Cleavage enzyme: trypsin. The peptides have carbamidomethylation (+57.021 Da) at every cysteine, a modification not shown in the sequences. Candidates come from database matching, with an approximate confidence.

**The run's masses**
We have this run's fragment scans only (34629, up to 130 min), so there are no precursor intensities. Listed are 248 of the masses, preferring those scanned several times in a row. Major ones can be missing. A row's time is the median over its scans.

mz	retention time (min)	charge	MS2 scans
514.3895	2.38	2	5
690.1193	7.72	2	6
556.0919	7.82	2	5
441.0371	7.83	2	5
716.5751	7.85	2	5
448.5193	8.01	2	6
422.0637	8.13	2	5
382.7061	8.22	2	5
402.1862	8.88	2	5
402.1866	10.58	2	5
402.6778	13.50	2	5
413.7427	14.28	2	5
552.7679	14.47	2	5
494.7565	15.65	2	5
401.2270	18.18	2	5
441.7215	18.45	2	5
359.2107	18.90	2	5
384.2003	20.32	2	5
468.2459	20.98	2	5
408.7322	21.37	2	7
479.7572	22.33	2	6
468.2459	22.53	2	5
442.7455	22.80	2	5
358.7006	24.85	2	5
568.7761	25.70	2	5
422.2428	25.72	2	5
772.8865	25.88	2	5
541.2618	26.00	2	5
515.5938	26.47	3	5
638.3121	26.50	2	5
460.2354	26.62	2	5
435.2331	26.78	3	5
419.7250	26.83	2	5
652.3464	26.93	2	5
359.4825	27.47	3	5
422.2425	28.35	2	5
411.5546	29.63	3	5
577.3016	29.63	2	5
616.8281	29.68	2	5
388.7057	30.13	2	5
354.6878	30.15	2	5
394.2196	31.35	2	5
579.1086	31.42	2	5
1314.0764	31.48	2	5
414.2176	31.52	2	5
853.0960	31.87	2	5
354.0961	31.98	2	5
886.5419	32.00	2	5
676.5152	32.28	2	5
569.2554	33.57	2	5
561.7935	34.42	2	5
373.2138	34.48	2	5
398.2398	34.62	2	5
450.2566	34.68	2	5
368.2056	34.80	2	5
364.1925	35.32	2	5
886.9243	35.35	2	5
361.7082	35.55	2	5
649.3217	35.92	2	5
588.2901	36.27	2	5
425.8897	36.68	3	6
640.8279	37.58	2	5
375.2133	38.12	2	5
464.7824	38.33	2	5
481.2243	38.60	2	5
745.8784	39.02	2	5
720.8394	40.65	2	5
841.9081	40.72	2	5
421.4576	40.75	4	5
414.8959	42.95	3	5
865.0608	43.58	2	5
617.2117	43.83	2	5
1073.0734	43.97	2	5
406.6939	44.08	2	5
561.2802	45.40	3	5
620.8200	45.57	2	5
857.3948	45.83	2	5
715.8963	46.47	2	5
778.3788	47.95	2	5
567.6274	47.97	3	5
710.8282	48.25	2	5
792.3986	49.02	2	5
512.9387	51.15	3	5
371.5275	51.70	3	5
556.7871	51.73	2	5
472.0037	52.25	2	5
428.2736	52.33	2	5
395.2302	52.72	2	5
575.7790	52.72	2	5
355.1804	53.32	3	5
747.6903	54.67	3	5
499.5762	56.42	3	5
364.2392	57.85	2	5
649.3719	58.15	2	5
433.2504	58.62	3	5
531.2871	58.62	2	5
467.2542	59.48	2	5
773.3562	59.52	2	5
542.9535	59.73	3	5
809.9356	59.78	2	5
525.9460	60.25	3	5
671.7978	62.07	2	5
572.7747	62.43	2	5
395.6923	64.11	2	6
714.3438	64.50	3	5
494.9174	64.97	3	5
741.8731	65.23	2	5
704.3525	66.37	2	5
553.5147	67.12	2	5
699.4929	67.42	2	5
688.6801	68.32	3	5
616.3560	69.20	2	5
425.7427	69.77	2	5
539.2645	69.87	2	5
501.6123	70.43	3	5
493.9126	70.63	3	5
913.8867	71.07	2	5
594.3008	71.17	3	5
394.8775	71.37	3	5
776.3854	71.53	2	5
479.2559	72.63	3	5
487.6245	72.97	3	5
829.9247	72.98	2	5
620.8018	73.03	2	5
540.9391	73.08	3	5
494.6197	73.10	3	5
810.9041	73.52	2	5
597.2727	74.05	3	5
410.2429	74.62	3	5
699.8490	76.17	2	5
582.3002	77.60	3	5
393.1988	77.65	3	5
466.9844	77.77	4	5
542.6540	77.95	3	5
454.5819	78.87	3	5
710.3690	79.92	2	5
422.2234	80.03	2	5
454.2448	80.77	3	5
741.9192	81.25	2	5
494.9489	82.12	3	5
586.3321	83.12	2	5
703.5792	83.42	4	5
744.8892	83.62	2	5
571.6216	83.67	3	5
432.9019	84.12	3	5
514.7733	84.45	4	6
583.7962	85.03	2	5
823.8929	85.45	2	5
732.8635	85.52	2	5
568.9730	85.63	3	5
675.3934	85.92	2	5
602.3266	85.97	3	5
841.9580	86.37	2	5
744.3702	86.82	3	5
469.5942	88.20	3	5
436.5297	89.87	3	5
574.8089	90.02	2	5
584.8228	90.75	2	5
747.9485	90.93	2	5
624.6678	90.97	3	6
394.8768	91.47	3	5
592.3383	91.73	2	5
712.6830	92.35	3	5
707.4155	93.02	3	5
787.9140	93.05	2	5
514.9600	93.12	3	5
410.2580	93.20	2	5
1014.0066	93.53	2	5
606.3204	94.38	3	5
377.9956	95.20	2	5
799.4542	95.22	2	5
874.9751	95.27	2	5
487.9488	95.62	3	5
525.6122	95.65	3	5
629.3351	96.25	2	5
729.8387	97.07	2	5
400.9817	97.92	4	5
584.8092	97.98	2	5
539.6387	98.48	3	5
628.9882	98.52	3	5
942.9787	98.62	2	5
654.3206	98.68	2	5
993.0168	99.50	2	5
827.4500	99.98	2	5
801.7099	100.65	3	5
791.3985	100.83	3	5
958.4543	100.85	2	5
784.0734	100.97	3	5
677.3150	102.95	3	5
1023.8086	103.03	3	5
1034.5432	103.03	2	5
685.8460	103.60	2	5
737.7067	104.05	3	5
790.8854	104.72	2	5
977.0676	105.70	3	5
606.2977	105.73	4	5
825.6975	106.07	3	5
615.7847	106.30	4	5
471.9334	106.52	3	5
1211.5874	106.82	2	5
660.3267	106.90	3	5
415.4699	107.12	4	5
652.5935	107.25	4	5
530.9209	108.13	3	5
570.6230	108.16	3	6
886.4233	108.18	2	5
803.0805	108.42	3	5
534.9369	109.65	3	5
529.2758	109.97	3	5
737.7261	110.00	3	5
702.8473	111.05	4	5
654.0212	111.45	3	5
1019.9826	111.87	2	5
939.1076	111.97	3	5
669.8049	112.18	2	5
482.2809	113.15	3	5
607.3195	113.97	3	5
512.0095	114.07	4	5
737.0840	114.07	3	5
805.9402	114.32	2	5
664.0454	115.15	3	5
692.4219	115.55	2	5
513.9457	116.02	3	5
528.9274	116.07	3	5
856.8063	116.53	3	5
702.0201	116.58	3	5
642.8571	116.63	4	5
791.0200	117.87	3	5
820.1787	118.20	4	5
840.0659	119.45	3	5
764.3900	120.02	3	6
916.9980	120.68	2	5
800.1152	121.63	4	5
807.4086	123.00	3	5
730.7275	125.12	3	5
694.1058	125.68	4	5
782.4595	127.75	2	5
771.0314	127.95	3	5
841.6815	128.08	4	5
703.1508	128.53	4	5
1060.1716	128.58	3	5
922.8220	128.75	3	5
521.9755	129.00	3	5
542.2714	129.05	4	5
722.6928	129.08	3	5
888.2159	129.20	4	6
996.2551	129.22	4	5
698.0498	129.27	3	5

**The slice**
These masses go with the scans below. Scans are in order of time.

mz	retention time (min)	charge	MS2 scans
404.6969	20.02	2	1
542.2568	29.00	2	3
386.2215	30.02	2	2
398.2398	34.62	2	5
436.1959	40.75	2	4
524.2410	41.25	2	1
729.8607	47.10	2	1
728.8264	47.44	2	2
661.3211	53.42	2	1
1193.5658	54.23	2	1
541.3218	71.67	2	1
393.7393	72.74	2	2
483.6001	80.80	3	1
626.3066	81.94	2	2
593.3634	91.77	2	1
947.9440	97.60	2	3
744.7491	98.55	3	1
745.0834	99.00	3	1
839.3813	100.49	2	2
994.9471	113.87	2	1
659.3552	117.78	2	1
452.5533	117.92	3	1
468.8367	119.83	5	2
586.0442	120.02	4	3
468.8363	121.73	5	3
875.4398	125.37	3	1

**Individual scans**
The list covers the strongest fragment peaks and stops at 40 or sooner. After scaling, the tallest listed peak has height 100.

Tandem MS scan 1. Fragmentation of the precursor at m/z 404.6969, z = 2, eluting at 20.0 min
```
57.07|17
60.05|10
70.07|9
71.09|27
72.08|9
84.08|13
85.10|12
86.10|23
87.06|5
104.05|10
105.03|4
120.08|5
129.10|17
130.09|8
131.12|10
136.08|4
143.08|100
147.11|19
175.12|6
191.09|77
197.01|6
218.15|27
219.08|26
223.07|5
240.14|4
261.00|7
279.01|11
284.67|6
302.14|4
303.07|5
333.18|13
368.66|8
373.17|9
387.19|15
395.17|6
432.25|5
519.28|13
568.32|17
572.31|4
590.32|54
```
Rank 1: SMASVDAK, very strong, 99%
Peaks accounted for: y1 at 147.11, y2 at 218.15, y3 at 333.18, y4 at 432.25, y5 at 519.28, y6 at 590.32, b2 at 219.08, y1-H2O at 129.10, y1-NH3 at 130.09, y6-H2O at 572.31, a1 at 60.05, a2 at 191.09, SVD internal at 302.14, ASVD internal at 373.17, imm. V at 72.08, imm. K-NH3 at 84.08, imm. M at 104.05

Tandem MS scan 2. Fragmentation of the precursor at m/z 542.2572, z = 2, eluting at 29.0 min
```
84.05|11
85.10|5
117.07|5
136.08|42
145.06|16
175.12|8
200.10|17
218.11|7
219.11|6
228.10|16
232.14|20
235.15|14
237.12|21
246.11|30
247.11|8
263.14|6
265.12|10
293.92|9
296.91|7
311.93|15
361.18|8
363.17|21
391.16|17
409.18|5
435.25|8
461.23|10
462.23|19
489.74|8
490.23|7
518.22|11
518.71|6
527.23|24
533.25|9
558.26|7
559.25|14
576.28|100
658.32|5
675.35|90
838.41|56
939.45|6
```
Rank 1: SGTYVNTEGR, very strong, 99%
Peaks accounted for: y1 at 175.12, y2 at 232.14, y3 at 361.18, y4 at 462.23, y5 at 576.28, y6 at 675.35, y7 at 838.41, b2 at 145.06, b3 at 246.11, b4 at 409.18, y5-H2O at 558.26, y5-NH3 at 559.25, y6-NH3 at 658.32, y8-H2O²⁺ at 461.23, y9-H2O²⁺ at 489.74, b3-H2O at 228.10, b4-H2O at 391.16, b5-H2O at 490.23, a2 at 117.07, a3 at 218.11, p-H2O²⁺ at 533.25, YV-CO internal at 235.15, TY-CO internal at 237.12, TY-H2O internal at 247.11, YV internal at 263.14, TY internal at 265.12, imm. E-H2O at 84.05, imm. Y at 136.08

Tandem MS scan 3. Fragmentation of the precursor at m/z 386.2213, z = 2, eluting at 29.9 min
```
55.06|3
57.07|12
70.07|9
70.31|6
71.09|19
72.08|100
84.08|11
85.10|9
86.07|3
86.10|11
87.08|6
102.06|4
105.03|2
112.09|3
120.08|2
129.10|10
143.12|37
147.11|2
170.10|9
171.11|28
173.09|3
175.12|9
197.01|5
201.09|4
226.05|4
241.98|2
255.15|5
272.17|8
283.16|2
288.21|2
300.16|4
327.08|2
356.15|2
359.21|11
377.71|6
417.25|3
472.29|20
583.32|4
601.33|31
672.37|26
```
Rank 1: VAELSPR, very strong, 99%
Peaks accounted for: y1 at 175.12, y2 at 272.17, y3 at 359.21, y4 at 472.29, y5 at 601.33, y6 at 672.37, b2 at 171.11, b3 at 300.16, y2-NH3 at 255.15, y5-H2O at 583.32, a2 at 143.12, p-NH3²⁺ at 377.71, AE-CO internal at 173.09, AE internal at 201.09, imm. P at 70.07, imm. V at 72.08, imm. L/I at 86.10, imm. E at 102.06, imm. R-NH3 at 112.09

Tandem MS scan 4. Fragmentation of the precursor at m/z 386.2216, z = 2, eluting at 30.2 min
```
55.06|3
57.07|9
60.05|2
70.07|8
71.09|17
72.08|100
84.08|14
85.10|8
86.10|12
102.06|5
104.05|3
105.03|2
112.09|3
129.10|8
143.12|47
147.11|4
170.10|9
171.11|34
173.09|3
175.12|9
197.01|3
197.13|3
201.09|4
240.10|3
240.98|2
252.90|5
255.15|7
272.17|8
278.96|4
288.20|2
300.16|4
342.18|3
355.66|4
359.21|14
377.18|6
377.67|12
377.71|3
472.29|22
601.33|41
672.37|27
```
Same precursor as scan 3 and at about the same time. Recurring here: scan 3's b2, b3, y1, y2, y3, y4, y5 and y6.
Rank 1: VAELSPR, very strong, 99%
Peaks accounted for: y1 at 175.12, y2 at 272.17, y3 at 359.21, y4 at 472.29, y5 at 601.33, y6 at 672.37, b2 at 171.11, b3 at 300.16, y2-NH3 at 255.15, y3-NH3 at 342.18, a2 at 143.12, p-NH3²⁺ at 377.71, AE-CO internal at 173.09, AE internal at 201.09, imm. S at 60.05, imm. P at 70.07, imm. V at 72.08, imm. L/I at 86.10, imm. E at 102.06, imm. R-NH3 at 112.09

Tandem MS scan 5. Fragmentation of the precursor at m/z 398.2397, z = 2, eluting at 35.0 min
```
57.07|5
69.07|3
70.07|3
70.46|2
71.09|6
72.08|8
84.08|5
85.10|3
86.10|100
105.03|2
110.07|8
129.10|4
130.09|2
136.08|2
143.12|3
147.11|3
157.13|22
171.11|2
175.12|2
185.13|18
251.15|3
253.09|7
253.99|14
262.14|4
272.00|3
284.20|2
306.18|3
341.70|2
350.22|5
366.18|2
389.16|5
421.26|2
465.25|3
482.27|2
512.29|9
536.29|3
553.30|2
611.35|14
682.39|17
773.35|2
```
Rank 1: IAVIHDK, very strong, 98%
Peaks accounted for: y1 at 147.11, y2 at 262.14, y4 at 512.29, y5 at 611.35, y5²⁺ at 306.18, y6 at 682.39, y6²⁺ at 341.70, b2 at 185.13, b3 at 284.20, y1-H2O at 129.10, y1-NH3 at 130.09, a2 at 157.13, AV-CO internal at 143.12, AV internal at 171.11, IH internal at 251.15, HD internal at 253.09, VIH internal at 350.22, IHD internal at 366.18, AVIH internal at 421.26, VIHD internal at 465.25, imm. V at 72.08, imm. K-NH3 at 84.08, imm. L/I at 86.10, imm. H at 110.07

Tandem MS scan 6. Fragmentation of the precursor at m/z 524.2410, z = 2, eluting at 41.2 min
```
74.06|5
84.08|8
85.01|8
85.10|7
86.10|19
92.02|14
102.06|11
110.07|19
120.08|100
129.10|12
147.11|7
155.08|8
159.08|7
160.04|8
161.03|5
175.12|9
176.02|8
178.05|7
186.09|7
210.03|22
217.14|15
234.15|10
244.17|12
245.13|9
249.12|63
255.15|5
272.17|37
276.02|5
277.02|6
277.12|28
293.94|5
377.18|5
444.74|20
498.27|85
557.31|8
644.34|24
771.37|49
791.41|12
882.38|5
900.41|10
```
Rank 1: FEGTDPEPR, very strong, 99%
Peaks accounted for: y1 at 175.12, y2 at 272.17, y4 at 498.27, y7 at 771.37, y8 at 900.41, b2 at 277.12, y2-NH3 at 255.15, y7-H2O²⁺ at 377.18, a2 at 249.12, GT internal at 159.08, imm. T at 74.06, imm. E at 102.06, imm. F at 120.08

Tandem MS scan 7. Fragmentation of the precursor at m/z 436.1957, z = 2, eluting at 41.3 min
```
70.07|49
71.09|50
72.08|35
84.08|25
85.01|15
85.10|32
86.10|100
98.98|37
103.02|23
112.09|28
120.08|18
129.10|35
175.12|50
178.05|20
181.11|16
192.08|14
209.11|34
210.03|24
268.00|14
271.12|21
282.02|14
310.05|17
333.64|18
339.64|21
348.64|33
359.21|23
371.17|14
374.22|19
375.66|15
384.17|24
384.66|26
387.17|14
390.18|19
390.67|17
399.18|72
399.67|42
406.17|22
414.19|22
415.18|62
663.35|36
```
Rank 1: no confident match

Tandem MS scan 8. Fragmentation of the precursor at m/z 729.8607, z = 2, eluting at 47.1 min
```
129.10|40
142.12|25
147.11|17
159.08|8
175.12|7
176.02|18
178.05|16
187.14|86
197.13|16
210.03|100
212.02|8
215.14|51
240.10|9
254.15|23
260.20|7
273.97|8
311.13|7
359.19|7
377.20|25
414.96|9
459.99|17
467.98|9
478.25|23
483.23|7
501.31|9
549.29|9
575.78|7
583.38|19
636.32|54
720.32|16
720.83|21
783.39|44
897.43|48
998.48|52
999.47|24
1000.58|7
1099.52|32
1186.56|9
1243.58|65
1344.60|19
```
Rank 1: LTGSTTNFSATTEK isolated at M+1, very strong, 99%
Peaks accounted for: y1 at 147.11, y3 at 377.20, y4 at 478.25, y5 at 549.29, y6 at 636.32, y7 at 783.39, y8 at 897.43, y9 at 998.48, y10 at 1099.52, y11 at 1186.56, y12 at 1243.58, b2 at 215.14, b4 at 359.19, y1-H2O at 129.10, b2-H2O at 197.13, b3-H2O at 254.15, a2 at 187.14, TG internal at 159.08

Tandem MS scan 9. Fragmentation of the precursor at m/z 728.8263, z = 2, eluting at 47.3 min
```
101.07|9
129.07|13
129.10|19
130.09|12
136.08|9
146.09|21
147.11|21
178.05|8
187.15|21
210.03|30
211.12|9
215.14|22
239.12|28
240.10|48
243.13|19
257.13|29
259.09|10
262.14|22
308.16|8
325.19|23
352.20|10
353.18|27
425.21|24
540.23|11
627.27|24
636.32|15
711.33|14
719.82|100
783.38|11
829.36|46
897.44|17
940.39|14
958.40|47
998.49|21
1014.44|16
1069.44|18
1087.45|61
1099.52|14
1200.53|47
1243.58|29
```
Rank 1: QQIEETTSDYDK, very strong, 99%
Peaks accounted for: y1 at 147.11, y2 at 262.14, y3 at 425.21, y4 at 540.23, y5 at 627.27, y7 at 829.36, y8 at 958.40, y9 at 1087.45, y10 at 1200.53, b2 at 257.13, y1-H2O at 129.10, y1-NH3 at 130.09, y8-H2O at 940.39, y9-H2O at 1069.44, b2-H2O at 239.12, b2-NH3 at 240.10, b3-H2O at 352.20, b3-NH3 at 353.18, b9-H2O at 1014.44, a1 at 101.07, p-H2O²⁺ at 719.82, IE-CO internal at 215.14, IE internal at 243.13, EE internal at 259.09, imm. Y at 136.08

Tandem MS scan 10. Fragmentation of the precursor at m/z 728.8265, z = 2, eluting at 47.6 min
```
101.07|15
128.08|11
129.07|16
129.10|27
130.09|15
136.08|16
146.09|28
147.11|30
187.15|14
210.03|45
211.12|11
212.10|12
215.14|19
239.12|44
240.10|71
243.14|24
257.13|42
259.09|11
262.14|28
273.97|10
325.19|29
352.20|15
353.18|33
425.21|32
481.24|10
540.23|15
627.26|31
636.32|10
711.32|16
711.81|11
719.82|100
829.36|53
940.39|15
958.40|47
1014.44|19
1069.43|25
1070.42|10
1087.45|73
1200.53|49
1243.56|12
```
Same precursor as scan 9 and at about the same time. The peaks in common include that scan's y2, y3, y4, y5, y7, y8, y9 and y10.
Rank 1: QQIEETTSDYDK, very strong, 99%
Peaks accounted for: y1 at 147.11, y2 at 262.14, y3 at 425.21, y4 at 540.23, y5 at 627.26, y7 at 829.36, y8 at 958.40, y9 at 1087.45, y10 at 1200.53, b2 at 257.13, y1-H2O at 129.10, y1-NH3 at 130.09, y8-H2O at 940.39, y9-H2O at 1069.43, y9-NH3 at 1070.42, b2-H2O at 239.12, b2-NH3 at 240.10, b3-H2O at 352.20, b3-NH3 at 353.18, b4-H2O at 481.24, b9-H2O at 1014.44, a1 at 101.07, p-H2O²⁺ at 719.82, IE-CO internal at 215.14, IE internal at 243.14, EE internal at 259.09, imm. Y at 136.08

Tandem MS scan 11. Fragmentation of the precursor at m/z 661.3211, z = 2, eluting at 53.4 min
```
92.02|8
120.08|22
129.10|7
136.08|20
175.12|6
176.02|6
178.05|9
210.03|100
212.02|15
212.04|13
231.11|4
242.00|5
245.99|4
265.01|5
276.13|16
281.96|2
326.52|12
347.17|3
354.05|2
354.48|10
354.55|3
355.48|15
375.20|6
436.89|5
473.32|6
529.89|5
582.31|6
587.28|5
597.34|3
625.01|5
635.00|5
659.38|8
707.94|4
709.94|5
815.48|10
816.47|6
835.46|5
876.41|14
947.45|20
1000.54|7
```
Rank 1: GAFVASTTPDEAR, very strong, 99%
Peaks accounted for: y1 at 175.12, y5 at 587.28, y8 at 876.41, b3 at 276.13, b4 at 375.20, b10 at 947.45, imm. F at 120.08

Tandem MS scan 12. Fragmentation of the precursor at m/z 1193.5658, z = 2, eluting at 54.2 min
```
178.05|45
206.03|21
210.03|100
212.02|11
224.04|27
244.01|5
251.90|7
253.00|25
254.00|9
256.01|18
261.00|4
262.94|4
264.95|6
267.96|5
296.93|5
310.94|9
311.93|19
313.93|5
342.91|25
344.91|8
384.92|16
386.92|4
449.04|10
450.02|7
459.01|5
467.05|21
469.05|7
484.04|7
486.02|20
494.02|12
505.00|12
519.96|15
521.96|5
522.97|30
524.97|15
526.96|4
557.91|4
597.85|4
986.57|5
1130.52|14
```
Rank 1: none found

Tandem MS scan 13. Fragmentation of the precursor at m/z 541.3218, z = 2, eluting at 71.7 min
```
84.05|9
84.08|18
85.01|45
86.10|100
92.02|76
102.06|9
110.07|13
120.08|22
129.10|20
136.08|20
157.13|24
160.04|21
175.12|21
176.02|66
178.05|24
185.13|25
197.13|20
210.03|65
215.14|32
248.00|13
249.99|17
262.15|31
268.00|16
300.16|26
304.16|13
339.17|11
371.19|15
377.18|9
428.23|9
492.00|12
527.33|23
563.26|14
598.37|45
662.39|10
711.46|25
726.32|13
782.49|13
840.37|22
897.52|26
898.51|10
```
Rank 1: LADALAGRPVV, very strong, 98%
Peaks accounted for: y5 at 527.33, y6 at 598.37, y7 at 711.46, y8 at 782.49, y9 at 897.52, b2 at 185.13, b3 at 300.16, b4 at 371.19, a2 at 157.13, imm. L/I at 86.10

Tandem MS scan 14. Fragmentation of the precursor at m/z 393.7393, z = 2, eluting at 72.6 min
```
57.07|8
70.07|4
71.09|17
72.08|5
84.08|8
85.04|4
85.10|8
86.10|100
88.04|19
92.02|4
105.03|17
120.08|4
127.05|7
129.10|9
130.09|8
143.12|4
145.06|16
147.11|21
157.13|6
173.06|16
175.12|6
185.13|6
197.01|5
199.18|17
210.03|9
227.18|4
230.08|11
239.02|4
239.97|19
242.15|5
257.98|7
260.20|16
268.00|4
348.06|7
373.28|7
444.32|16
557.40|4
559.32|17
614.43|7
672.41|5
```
Rank 1: DGGLAILK, very strong, 99%
Peaks accounted for: y1 at 147.11, y2 at 260.20, y3 at 373.28, y4 at 444.32, y5 at 557.40, y6 at 614.43, b2 at 173.06, b3 at 230.08, y1-H2O at 129.10, y1-NH3 at 130.09, a1 at 88.04, a2 at 145.06, LA-CO internal at 157.13, LA internal at 185.13, IL-CO internal at 199.18, IL internal at 227.18, GLA internal at 242.15, imm. K-NH3 at 84.08, imm. L/I at 86.10

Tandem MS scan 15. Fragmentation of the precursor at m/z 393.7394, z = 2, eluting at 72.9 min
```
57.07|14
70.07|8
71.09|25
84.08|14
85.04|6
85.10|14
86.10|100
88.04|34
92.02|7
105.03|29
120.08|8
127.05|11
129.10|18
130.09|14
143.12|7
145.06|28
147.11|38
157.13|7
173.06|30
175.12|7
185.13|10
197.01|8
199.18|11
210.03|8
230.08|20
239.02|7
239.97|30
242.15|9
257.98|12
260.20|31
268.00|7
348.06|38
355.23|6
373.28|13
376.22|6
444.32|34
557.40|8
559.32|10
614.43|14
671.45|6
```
Same precursor as scan 14 and at about the same time. Shared peaks include scan 14's b2, b3, y1, y2, y3, y4, y5 and y6.
Rank 1: DGGLAILK, very strong, 99%
Peaks accounted for: y1 at 147.11, y2 at 260.20, y3 at 373.28, y4 at 444.32, y5 at 557.40, y6 at 614.43, y7 at 671.45, b2 at 173.06, b3 at 230.08, y1-H2O at 129.10, y1-NH3 at 130.09, a1 at 88.04, a2 at 145.06, LA-CO internal at 157.13, LA internal at 185.13, GLA internal at 242.15, GLAI internal at 355.23, imm. K-NH3 at 84.08, imm. L/I at 86.10

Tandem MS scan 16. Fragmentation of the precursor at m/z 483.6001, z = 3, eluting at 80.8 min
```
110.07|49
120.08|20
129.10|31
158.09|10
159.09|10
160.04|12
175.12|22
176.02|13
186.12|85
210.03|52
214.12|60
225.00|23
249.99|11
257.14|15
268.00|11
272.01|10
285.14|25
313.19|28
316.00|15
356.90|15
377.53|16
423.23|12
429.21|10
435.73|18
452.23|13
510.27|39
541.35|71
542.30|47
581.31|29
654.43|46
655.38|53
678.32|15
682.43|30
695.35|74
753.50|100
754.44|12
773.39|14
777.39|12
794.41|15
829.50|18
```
Rank 1: KQGDILVNASTFR, very strong, 99%
Peaks accounted for: y1 at 175.12, y3 at 423.23, y4 at 510.27, y5 at 581.31, y6 at 695.35, y7 at 794.41, b4 at 429.21, b5 at 542.30, b6 at 655.38, b7 at 754.44, y1-NH3 at 158.09, y6-NH3 at 678.32, y7-NH3 at 777.39, imm. F at 120.08
Another precursor seems to contribute: NVVLPIVGR [z=2] - b2 at 214.12, b3 at 313.19, y5 at 541.35, y6 at 654.43, y7 at 753.50

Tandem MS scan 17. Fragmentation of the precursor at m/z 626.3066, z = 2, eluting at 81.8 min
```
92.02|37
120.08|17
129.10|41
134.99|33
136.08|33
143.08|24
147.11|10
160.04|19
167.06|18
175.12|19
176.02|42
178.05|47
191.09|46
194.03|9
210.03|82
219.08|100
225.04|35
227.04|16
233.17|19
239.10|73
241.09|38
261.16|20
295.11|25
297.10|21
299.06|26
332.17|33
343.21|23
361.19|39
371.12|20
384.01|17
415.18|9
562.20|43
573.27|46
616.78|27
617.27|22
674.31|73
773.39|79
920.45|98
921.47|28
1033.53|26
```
Rank 1: SMIFVTPDGER, very strong, 99%
Peaks accounted for: y1 at 175.12, y3 at 361.19, y5 at 573.27, y6 at 674.31, y7 at 773.39, y8 at 920.45, y9 at 1033.53, b2 at 219.08, b3 at 332.17, a2 at 191.09, IF-CO internal at 233.17, IF internal at 261.16, imm. F at 120.08

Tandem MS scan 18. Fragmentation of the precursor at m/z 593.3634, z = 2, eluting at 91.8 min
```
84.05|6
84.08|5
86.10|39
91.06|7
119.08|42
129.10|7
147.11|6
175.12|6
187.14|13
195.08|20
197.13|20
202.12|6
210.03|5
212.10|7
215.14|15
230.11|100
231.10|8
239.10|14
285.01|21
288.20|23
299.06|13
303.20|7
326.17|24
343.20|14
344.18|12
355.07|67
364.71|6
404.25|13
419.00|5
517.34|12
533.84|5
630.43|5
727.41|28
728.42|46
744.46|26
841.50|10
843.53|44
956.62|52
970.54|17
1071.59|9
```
Rank 1: TQIVNILTGVK, very strong, 99%
Peaks accounted for: y1 at 147.11, y3 at 303.20, y4 at 404.25, y5 at 517.34, y7 at 744.46, y8 at 843.53, y9 at 956.62, b2 at 230.11, b3 at 343.20, y1-H2O at 129.10, y10-H2O²⁺ at 533.84, b2-H2O at 212.10, b3-NH3 at 326.17, a2 at 202.12, LT-CO internal at 187.14, LT-H2O internal at 197.13, LT internal at 215.14, imm. Q-NH3 at 84.05, imm. K-NH3 at 84.08, imm. L/I at 86.10

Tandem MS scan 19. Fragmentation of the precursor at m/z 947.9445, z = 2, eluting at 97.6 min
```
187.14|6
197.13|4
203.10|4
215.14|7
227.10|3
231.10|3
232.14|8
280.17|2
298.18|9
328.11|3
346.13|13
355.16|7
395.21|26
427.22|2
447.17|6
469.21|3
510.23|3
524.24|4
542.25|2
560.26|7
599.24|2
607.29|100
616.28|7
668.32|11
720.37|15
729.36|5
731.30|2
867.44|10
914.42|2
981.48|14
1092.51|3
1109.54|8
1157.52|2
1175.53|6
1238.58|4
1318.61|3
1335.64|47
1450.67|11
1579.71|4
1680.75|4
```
Rank 1: ITTEDPEQNFIPDYGR, very strong, 99%
Peaks accounted for: y2 at 232.14, y3 at 395.21, y4 at 510.23, y5 at 607.29, y6 at 720.37, y7 at 867.44, y8 at 981.48, y9 at 1109.54, y10 at 1238.58, y11 at 1335.64, y11²⁺ at 668.32, y12 at 1450.67, y13 at 1579.71, y14 at 1680.75, b2 at 215.14, b5 at 560.26, b8 at 914.42, b10 at 1175.53, y9-NH3 at 1092.51, y11-NH3 at 1318.61, b2-H2O at 197.13, b3-H2O at 298.18, b4-H2O at 427.22, b5-H2O at 542.25, b10-H2O at 1157.52, a2 at 187.14, TT internal at 203.10, PE internal at 227.10, TE internal at 231.10, TED-H2O internal at 328.11, TED internal at 346.13, PEQ internal at 355.16, TTED internal at 447.17, PEQN internal at 469.21, PEQNF internal at 616.28, PEQNFI internal at 729.36

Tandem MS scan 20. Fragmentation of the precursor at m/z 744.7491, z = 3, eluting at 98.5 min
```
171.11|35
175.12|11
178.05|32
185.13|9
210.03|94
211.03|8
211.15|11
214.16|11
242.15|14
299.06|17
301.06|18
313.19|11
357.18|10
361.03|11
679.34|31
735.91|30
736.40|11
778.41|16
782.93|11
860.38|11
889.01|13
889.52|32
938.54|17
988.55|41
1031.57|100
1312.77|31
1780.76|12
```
Rank 1: AVGEVLVDHPKVPLVSATGSTR, strong, 90%
Peaks accounted for: y1 at 175.12, y7 at 679.34, y8 at 778.41, y10 at 988.55, y13 at 1312.77, y15²⁺ at 782.93, y17²⁺ at 889.01, y18²⁺ at 938.54, y20²⁺ at 1031.57, b2 at 171.11, b4 at 357.18, PL internal at 211.15

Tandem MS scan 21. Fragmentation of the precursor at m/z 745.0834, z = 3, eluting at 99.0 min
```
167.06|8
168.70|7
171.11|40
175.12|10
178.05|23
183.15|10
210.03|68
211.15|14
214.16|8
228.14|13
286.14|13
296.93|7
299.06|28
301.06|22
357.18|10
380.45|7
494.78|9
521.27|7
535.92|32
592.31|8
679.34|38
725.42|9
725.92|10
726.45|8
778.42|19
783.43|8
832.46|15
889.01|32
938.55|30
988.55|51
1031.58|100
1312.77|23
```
Rank 1: AVGEVLVDHPKVPLVSATGSTR isolated at M+1, very strong, 99%
Peaks accounted for: y1 at 175.12, y5 at 521.27, y6 at 592.31, y7 at 679.34, y10 at 988.55, y10²⁺ at 494.78, y13 at 1312.77, y14²⁺ at 725.42, y16²⁺ at 832.46, y17²⁺ at 889.01, y18²⁺ at 938.55, y20²⁺ at 1031.58, b2 at 171.11, b3 at 228.14, b4 at 357.18, b8 at 783.43, PL-CO internal at 183.15, PL internal at 211.15, VGE internal at 286.14, y14²⁺ M+1 at 725.92

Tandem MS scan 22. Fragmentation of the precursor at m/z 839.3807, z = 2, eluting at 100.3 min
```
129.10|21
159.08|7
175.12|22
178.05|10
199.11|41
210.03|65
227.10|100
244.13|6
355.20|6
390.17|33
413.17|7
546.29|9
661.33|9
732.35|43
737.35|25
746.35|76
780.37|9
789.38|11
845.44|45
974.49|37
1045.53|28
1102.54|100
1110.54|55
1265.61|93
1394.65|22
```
Rank 1: GEPEYGAELADELER, very strong, 99%
Peaks accounted for: y1 at 175.12, y4 at 546.29, y5 at 661.33, y6 at 732.35, y7 at 845.44, y8 at 974.49, y9 at 1045.53, y10 at 1102.54, y11 at 1265.61, y12 at 1394.65, y13²⁺ at 746.35, b4 at 413.17, y13-H2O²⁺ at 737.35, a2 at 159.08, EP-CO internal at 199.11, EP internal at 227.10, PEY internal at 390.17

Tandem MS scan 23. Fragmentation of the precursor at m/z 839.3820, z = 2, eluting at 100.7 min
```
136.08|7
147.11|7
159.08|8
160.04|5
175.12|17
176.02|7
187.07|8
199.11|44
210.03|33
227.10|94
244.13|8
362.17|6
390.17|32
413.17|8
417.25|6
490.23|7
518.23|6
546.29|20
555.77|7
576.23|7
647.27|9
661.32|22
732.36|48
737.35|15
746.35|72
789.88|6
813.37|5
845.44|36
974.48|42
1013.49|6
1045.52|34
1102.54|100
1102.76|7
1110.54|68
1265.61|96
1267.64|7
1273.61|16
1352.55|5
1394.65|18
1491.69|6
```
The same precursor as scan 22 and at about the same time. Recurring here: scan 22's y6, y7, y8, y9, y10, y11, y12 and y13²⁺.
Rank 1: GEPEYGAELADELER, very strong, 99%
Peaks accounted for: y1 at 175.12, y3 at 417.25, y4 at 546.29, y5 at 661.32, y6 at 732.36, y7 at 845.44, y8 at 974.48, y9 at 1045.52, y10 at 1102.54, y11 at 1265.61, y12 at 1394.65, y13 at 1491.69, y13²⁺ at 746.35, b2 at 187.07, b4 at 413.17, b5 at 576.23, y13-H2O²⁺ at 737.35, a2 at 159.08, EP-CO internal at 199.11, EP internal at 227.10, PEY internal at 390.17, PEYGA internal at 518.23, PEYGAE internal at 647.27, imm. Y at 136.08

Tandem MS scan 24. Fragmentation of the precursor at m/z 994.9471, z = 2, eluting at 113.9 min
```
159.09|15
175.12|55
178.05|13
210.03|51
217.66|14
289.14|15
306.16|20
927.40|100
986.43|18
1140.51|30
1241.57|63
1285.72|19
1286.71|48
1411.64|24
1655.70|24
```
Rank 1: WFEDGLTNVSYNCIDR, strong, 90%
Peaks accounted for: y1 at 175.12, y7 at 927.40, y9 at 1140.51, y10 at 1241.57, y12 at 1411.64, y14 at 1655.70, a2 at 306.16, p-NH3²⁺ at 986.43, imm. W at 159.09

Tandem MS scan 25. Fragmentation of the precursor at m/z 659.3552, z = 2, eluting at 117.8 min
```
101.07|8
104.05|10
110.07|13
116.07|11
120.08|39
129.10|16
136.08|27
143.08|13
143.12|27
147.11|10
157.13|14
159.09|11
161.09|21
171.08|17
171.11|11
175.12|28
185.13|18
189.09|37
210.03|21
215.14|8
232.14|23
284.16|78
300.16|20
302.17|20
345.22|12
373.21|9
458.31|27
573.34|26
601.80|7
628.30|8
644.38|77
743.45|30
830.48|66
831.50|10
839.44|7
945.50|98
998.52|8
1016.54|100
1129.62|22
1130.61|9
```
Rank 1: STLADSVADLIGR, very strong, 99%
Peaks accounted for: y1 at 175.12, y2 at 232.14, y3 at 345.22, y4 at 458.31, y5 at 573.34, y6 at 644.38, y7 at 743.45, y8 at 830.48, y9 at 945.50, y10 at 1016.54, y11 at 1129.62, b2 at 189.09, b3 at 302.17, b4 at 373.21, b2-H2O at 171.08, b3-H2O at 284.16, a2 at 161.09, VA-CO internal at 143.12, LA-CO internal at 157.13, VA internal at 171.11, LA internal at 185.13, TL internal at 215.14, LAD internal at 300.16

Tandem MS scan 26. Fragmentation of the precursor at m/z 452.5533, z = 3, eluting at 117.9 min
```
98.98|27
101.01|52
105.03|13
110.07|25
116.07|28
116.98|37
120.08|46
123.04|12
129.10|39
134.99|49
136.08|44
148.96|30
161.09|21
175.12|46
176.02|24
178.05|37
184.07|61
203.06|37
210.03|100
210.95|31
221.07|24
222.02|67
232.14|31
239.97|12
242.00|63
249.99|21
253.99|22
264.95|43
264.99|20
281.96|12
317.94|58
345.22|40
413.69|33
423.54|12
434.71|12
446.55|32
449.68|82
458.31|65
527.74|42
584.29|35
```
Relative to scan 25, this peptide measures about 37.94 Da heavier. Recurring here: scan 25's y1, y2, y3 and y4.
Rank 1: STLADSVADLIGR, carrying a calcium ion in place of two protons (+37.947 Da) at an undetermined site, strong, 90%
Peaks accounted for: y1 at 175.12, y2 at 232.14, y3 at 345.22, y4 at 458.31, y10²⁺ at 527.74, y11²⁺ at 584.29, y12³⁺ at 423.54, a2 at 161.09, p-H2O³⁺ at 446.55

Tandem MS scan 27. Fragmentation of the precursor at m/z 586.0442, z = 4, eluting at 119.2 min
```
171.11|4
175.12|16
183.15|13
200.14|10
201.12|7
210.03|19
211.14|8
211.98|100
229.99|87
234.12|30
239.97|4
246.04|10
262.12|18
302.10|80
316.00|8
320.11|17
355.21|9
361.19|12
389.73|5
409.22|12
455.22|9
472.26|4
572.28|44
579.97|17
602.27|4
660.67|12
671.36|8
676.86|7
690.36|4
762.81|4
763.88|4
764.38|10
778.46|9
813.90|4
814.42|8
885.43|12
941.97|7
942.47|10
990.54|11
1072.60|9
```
Rank 1: NFVPLEDFGGHHPDPNLVHAK isolated at M+1, strong, 90%
Peaks accounted for: y3 at 355.21, y7 at 778.46, y7²⁺ at 389.73, y9 at 990.54, y16²⁺ at 885.43, y17²⁺ at 941.97, y18³⁺ at 660.67, b2 at 262.12, b3 at 361.19, y2-H2O at 200.14, y2-NH3 at 201.12, a2 at 234.12, y17²⁺ M+1 at 942.47

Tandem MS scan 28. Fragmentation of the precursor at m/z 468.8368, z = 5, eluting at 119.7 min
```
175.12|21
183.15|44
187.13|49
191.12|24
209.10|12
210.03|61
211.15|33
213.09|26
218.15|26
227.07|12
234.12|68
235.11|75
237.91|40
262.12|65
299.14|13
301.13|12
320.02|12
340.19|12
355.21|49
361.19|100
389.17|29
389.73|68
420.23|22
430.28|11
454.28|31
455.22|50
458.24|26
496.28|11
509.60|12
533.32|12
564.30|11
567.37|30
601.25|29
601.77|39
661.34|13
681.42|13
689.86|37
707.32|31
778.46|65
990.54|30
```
Rank 1: NFVPLEDFGGHHPDPNLVHAK, very strong, 99%
Peaks accounted for: y2 at 218.15, y3 at 355.21, y4 at 454.28, y5 at 567.37, y6 at 681.42, y7 at 778.46, y7²⁺ at 389.73, y9 at 990.54, y10²⁺ at 564.30, y12²⁺ at 661.34, y13²⁺ at 689.86, b2 at 262.12, b3 at 361.19, b4 at 458.24, a2 at 234.12, PL-CO internal at 183.15, HA internal at 209.10, PL internal at 211.15, PD internal at 213.09, PLE internal at 340.19, GGHH internal at 389.17, PLED internal at 455.22

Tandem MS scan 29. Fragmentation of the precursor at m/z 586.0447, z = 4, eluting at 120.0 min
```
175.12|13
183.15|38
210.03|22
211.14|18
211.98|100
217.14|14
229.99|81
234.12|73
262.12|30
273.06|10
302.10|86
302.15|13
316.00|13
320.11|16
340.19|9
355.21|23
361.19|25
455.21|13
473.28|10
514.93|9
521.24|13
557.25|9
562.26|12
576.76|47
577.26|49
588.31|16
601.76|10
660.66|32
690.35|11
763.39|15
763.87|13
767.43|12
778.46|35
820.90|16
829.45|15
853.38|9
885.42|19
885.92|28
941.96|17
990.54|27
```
Rank 1: NFVPLEDFGGHHPDPNLVHAK isolated at M+1, strong, 90%
Peaks accounted for: y3 at 355.21, y7 at 778.46, y9 at 990.54, y14²⁺ at 763.39, y15²⁺ at 820.90, y16²⁺ at 885.42, y17²⁺ at 941.96, y18³⁺ at 660.66, b2 at 262.12, b3 at 361.19, a2 at 234.12, PLE internal at 340.19, PLED internal at 455.21, y16²⁺ M+1 at 885.92

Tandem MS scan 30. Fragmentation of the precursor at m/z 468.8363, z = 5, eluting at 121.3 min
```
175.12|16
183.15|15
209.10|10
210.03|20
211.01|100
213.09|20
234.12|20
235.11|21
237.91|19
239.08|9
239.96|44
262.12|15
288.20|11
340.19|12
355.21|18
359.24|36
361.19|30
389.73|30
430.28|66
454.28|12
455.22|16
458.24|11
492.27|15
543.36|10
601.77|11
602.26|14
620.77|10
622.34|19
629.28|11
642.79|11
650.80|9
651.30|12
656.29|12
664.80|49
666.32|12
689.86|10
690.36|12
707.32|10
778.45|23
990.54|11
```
Same precursor as scan 28, but 2 min later. The peaks in common include that scan's b3, b4, y3, y4, y7, y7²⁺, y9 and y13²⁺.
Rank 1: NFVPLEDFGGHHPDPNLVHAK, strong, 90%
Peaks accounted for: y3 at 355.21, y4 at 454.28, y7 at 778.45, y7²⁺ at 389.73, y9 at 990.54, y13²⁺ at 689.86, b2 at 262.12, b3 at 361.19, b4 at 458.24, a2 at 234.12, PLE internal at 340.19, PLED internal at 455.22, y13²⁺ M+1 at 690.36

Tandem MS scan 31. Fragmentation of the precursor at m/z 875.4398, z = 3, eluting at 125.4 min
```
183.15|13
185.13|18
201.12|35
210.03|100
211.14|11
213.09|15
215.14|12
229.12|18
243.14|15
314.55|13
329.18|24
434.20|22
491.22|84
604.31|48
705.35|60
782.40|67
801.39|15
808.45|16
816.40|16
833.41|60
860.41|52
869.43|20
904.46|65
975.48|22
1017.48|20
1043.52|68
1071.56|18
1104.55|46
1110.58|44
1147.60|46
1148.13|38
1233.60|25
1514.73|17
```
Rank 1: TVQPVLEDLDPALEEAAQTLGGSDR, strong, 90%
Peaks accounted for: y4 at 434.20, y5 at 491.22, y6 at 604.31, y7 at 705.35, y8 at 833.41, y9 at 904.46, y10 at 975.48, y11 at 1104.55, y15 at 1514.73, b2 at 201.12, b3 at 329.18, b10 at 1110.58, p-H2O³⁺ at 869.43, AL internal at 185.13, DP internal at 213.09, TL internal at 215.14, DL internal at 229.12, LE internal at 243.14

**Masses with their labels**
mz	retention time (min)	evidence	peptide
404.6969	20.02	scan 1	SMASVDAK
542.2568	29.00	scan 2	SGTYVNTEGR
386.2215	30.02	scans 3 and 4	VAELSPR
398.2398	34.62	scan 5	IAVIHDK
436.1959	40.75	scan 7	no label
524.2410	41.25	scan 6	FEGTDPEPR
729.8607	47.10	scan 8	LTGSTTNFSATTEK isolated at M+1
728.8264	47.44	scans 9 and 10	QQIEETTSDYDK
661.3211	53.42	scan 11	GAFVASTTPDEAR
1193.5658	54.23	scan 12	no label
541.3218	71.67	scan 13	LADALAGRPVV
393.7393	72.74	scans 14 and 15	DGGLAILK
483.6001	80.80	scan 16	KQGDILVNASTFR
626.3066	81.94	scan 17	SMIFVTPDGER
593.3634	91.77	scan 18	TQIVNILTGVK
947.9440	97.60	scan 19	ITTEDPEQNFIPDYGR
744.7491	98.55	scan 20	AVGEVLVDHPKVPLVSATGSTR
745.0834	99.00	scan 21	AVGEVLVDHPKVPLVSATGSTR isolated at M+1
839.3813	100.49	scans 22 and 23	GEPEYGAELADELER
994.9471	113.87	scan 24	WFEDGLTNVSYNCIDR
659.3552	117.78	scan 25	STLADSVADLIGR
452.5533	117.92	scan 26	STLADSVADLIGR with a calcium ion in place of two protons (+37.947 Da) (unlocalised)
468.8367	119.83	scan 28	NFVPLEDFGGHHPDPNLVHAK
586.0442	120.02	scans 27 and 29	NFVPLEDFGGHHPDPNLVHAK isolated at M+1
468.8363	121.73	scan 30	NFVPLEDFGGHHPDPNLVHAK
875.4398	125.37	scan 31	TVQPVLEDLDPALEEAAQTLGGSDR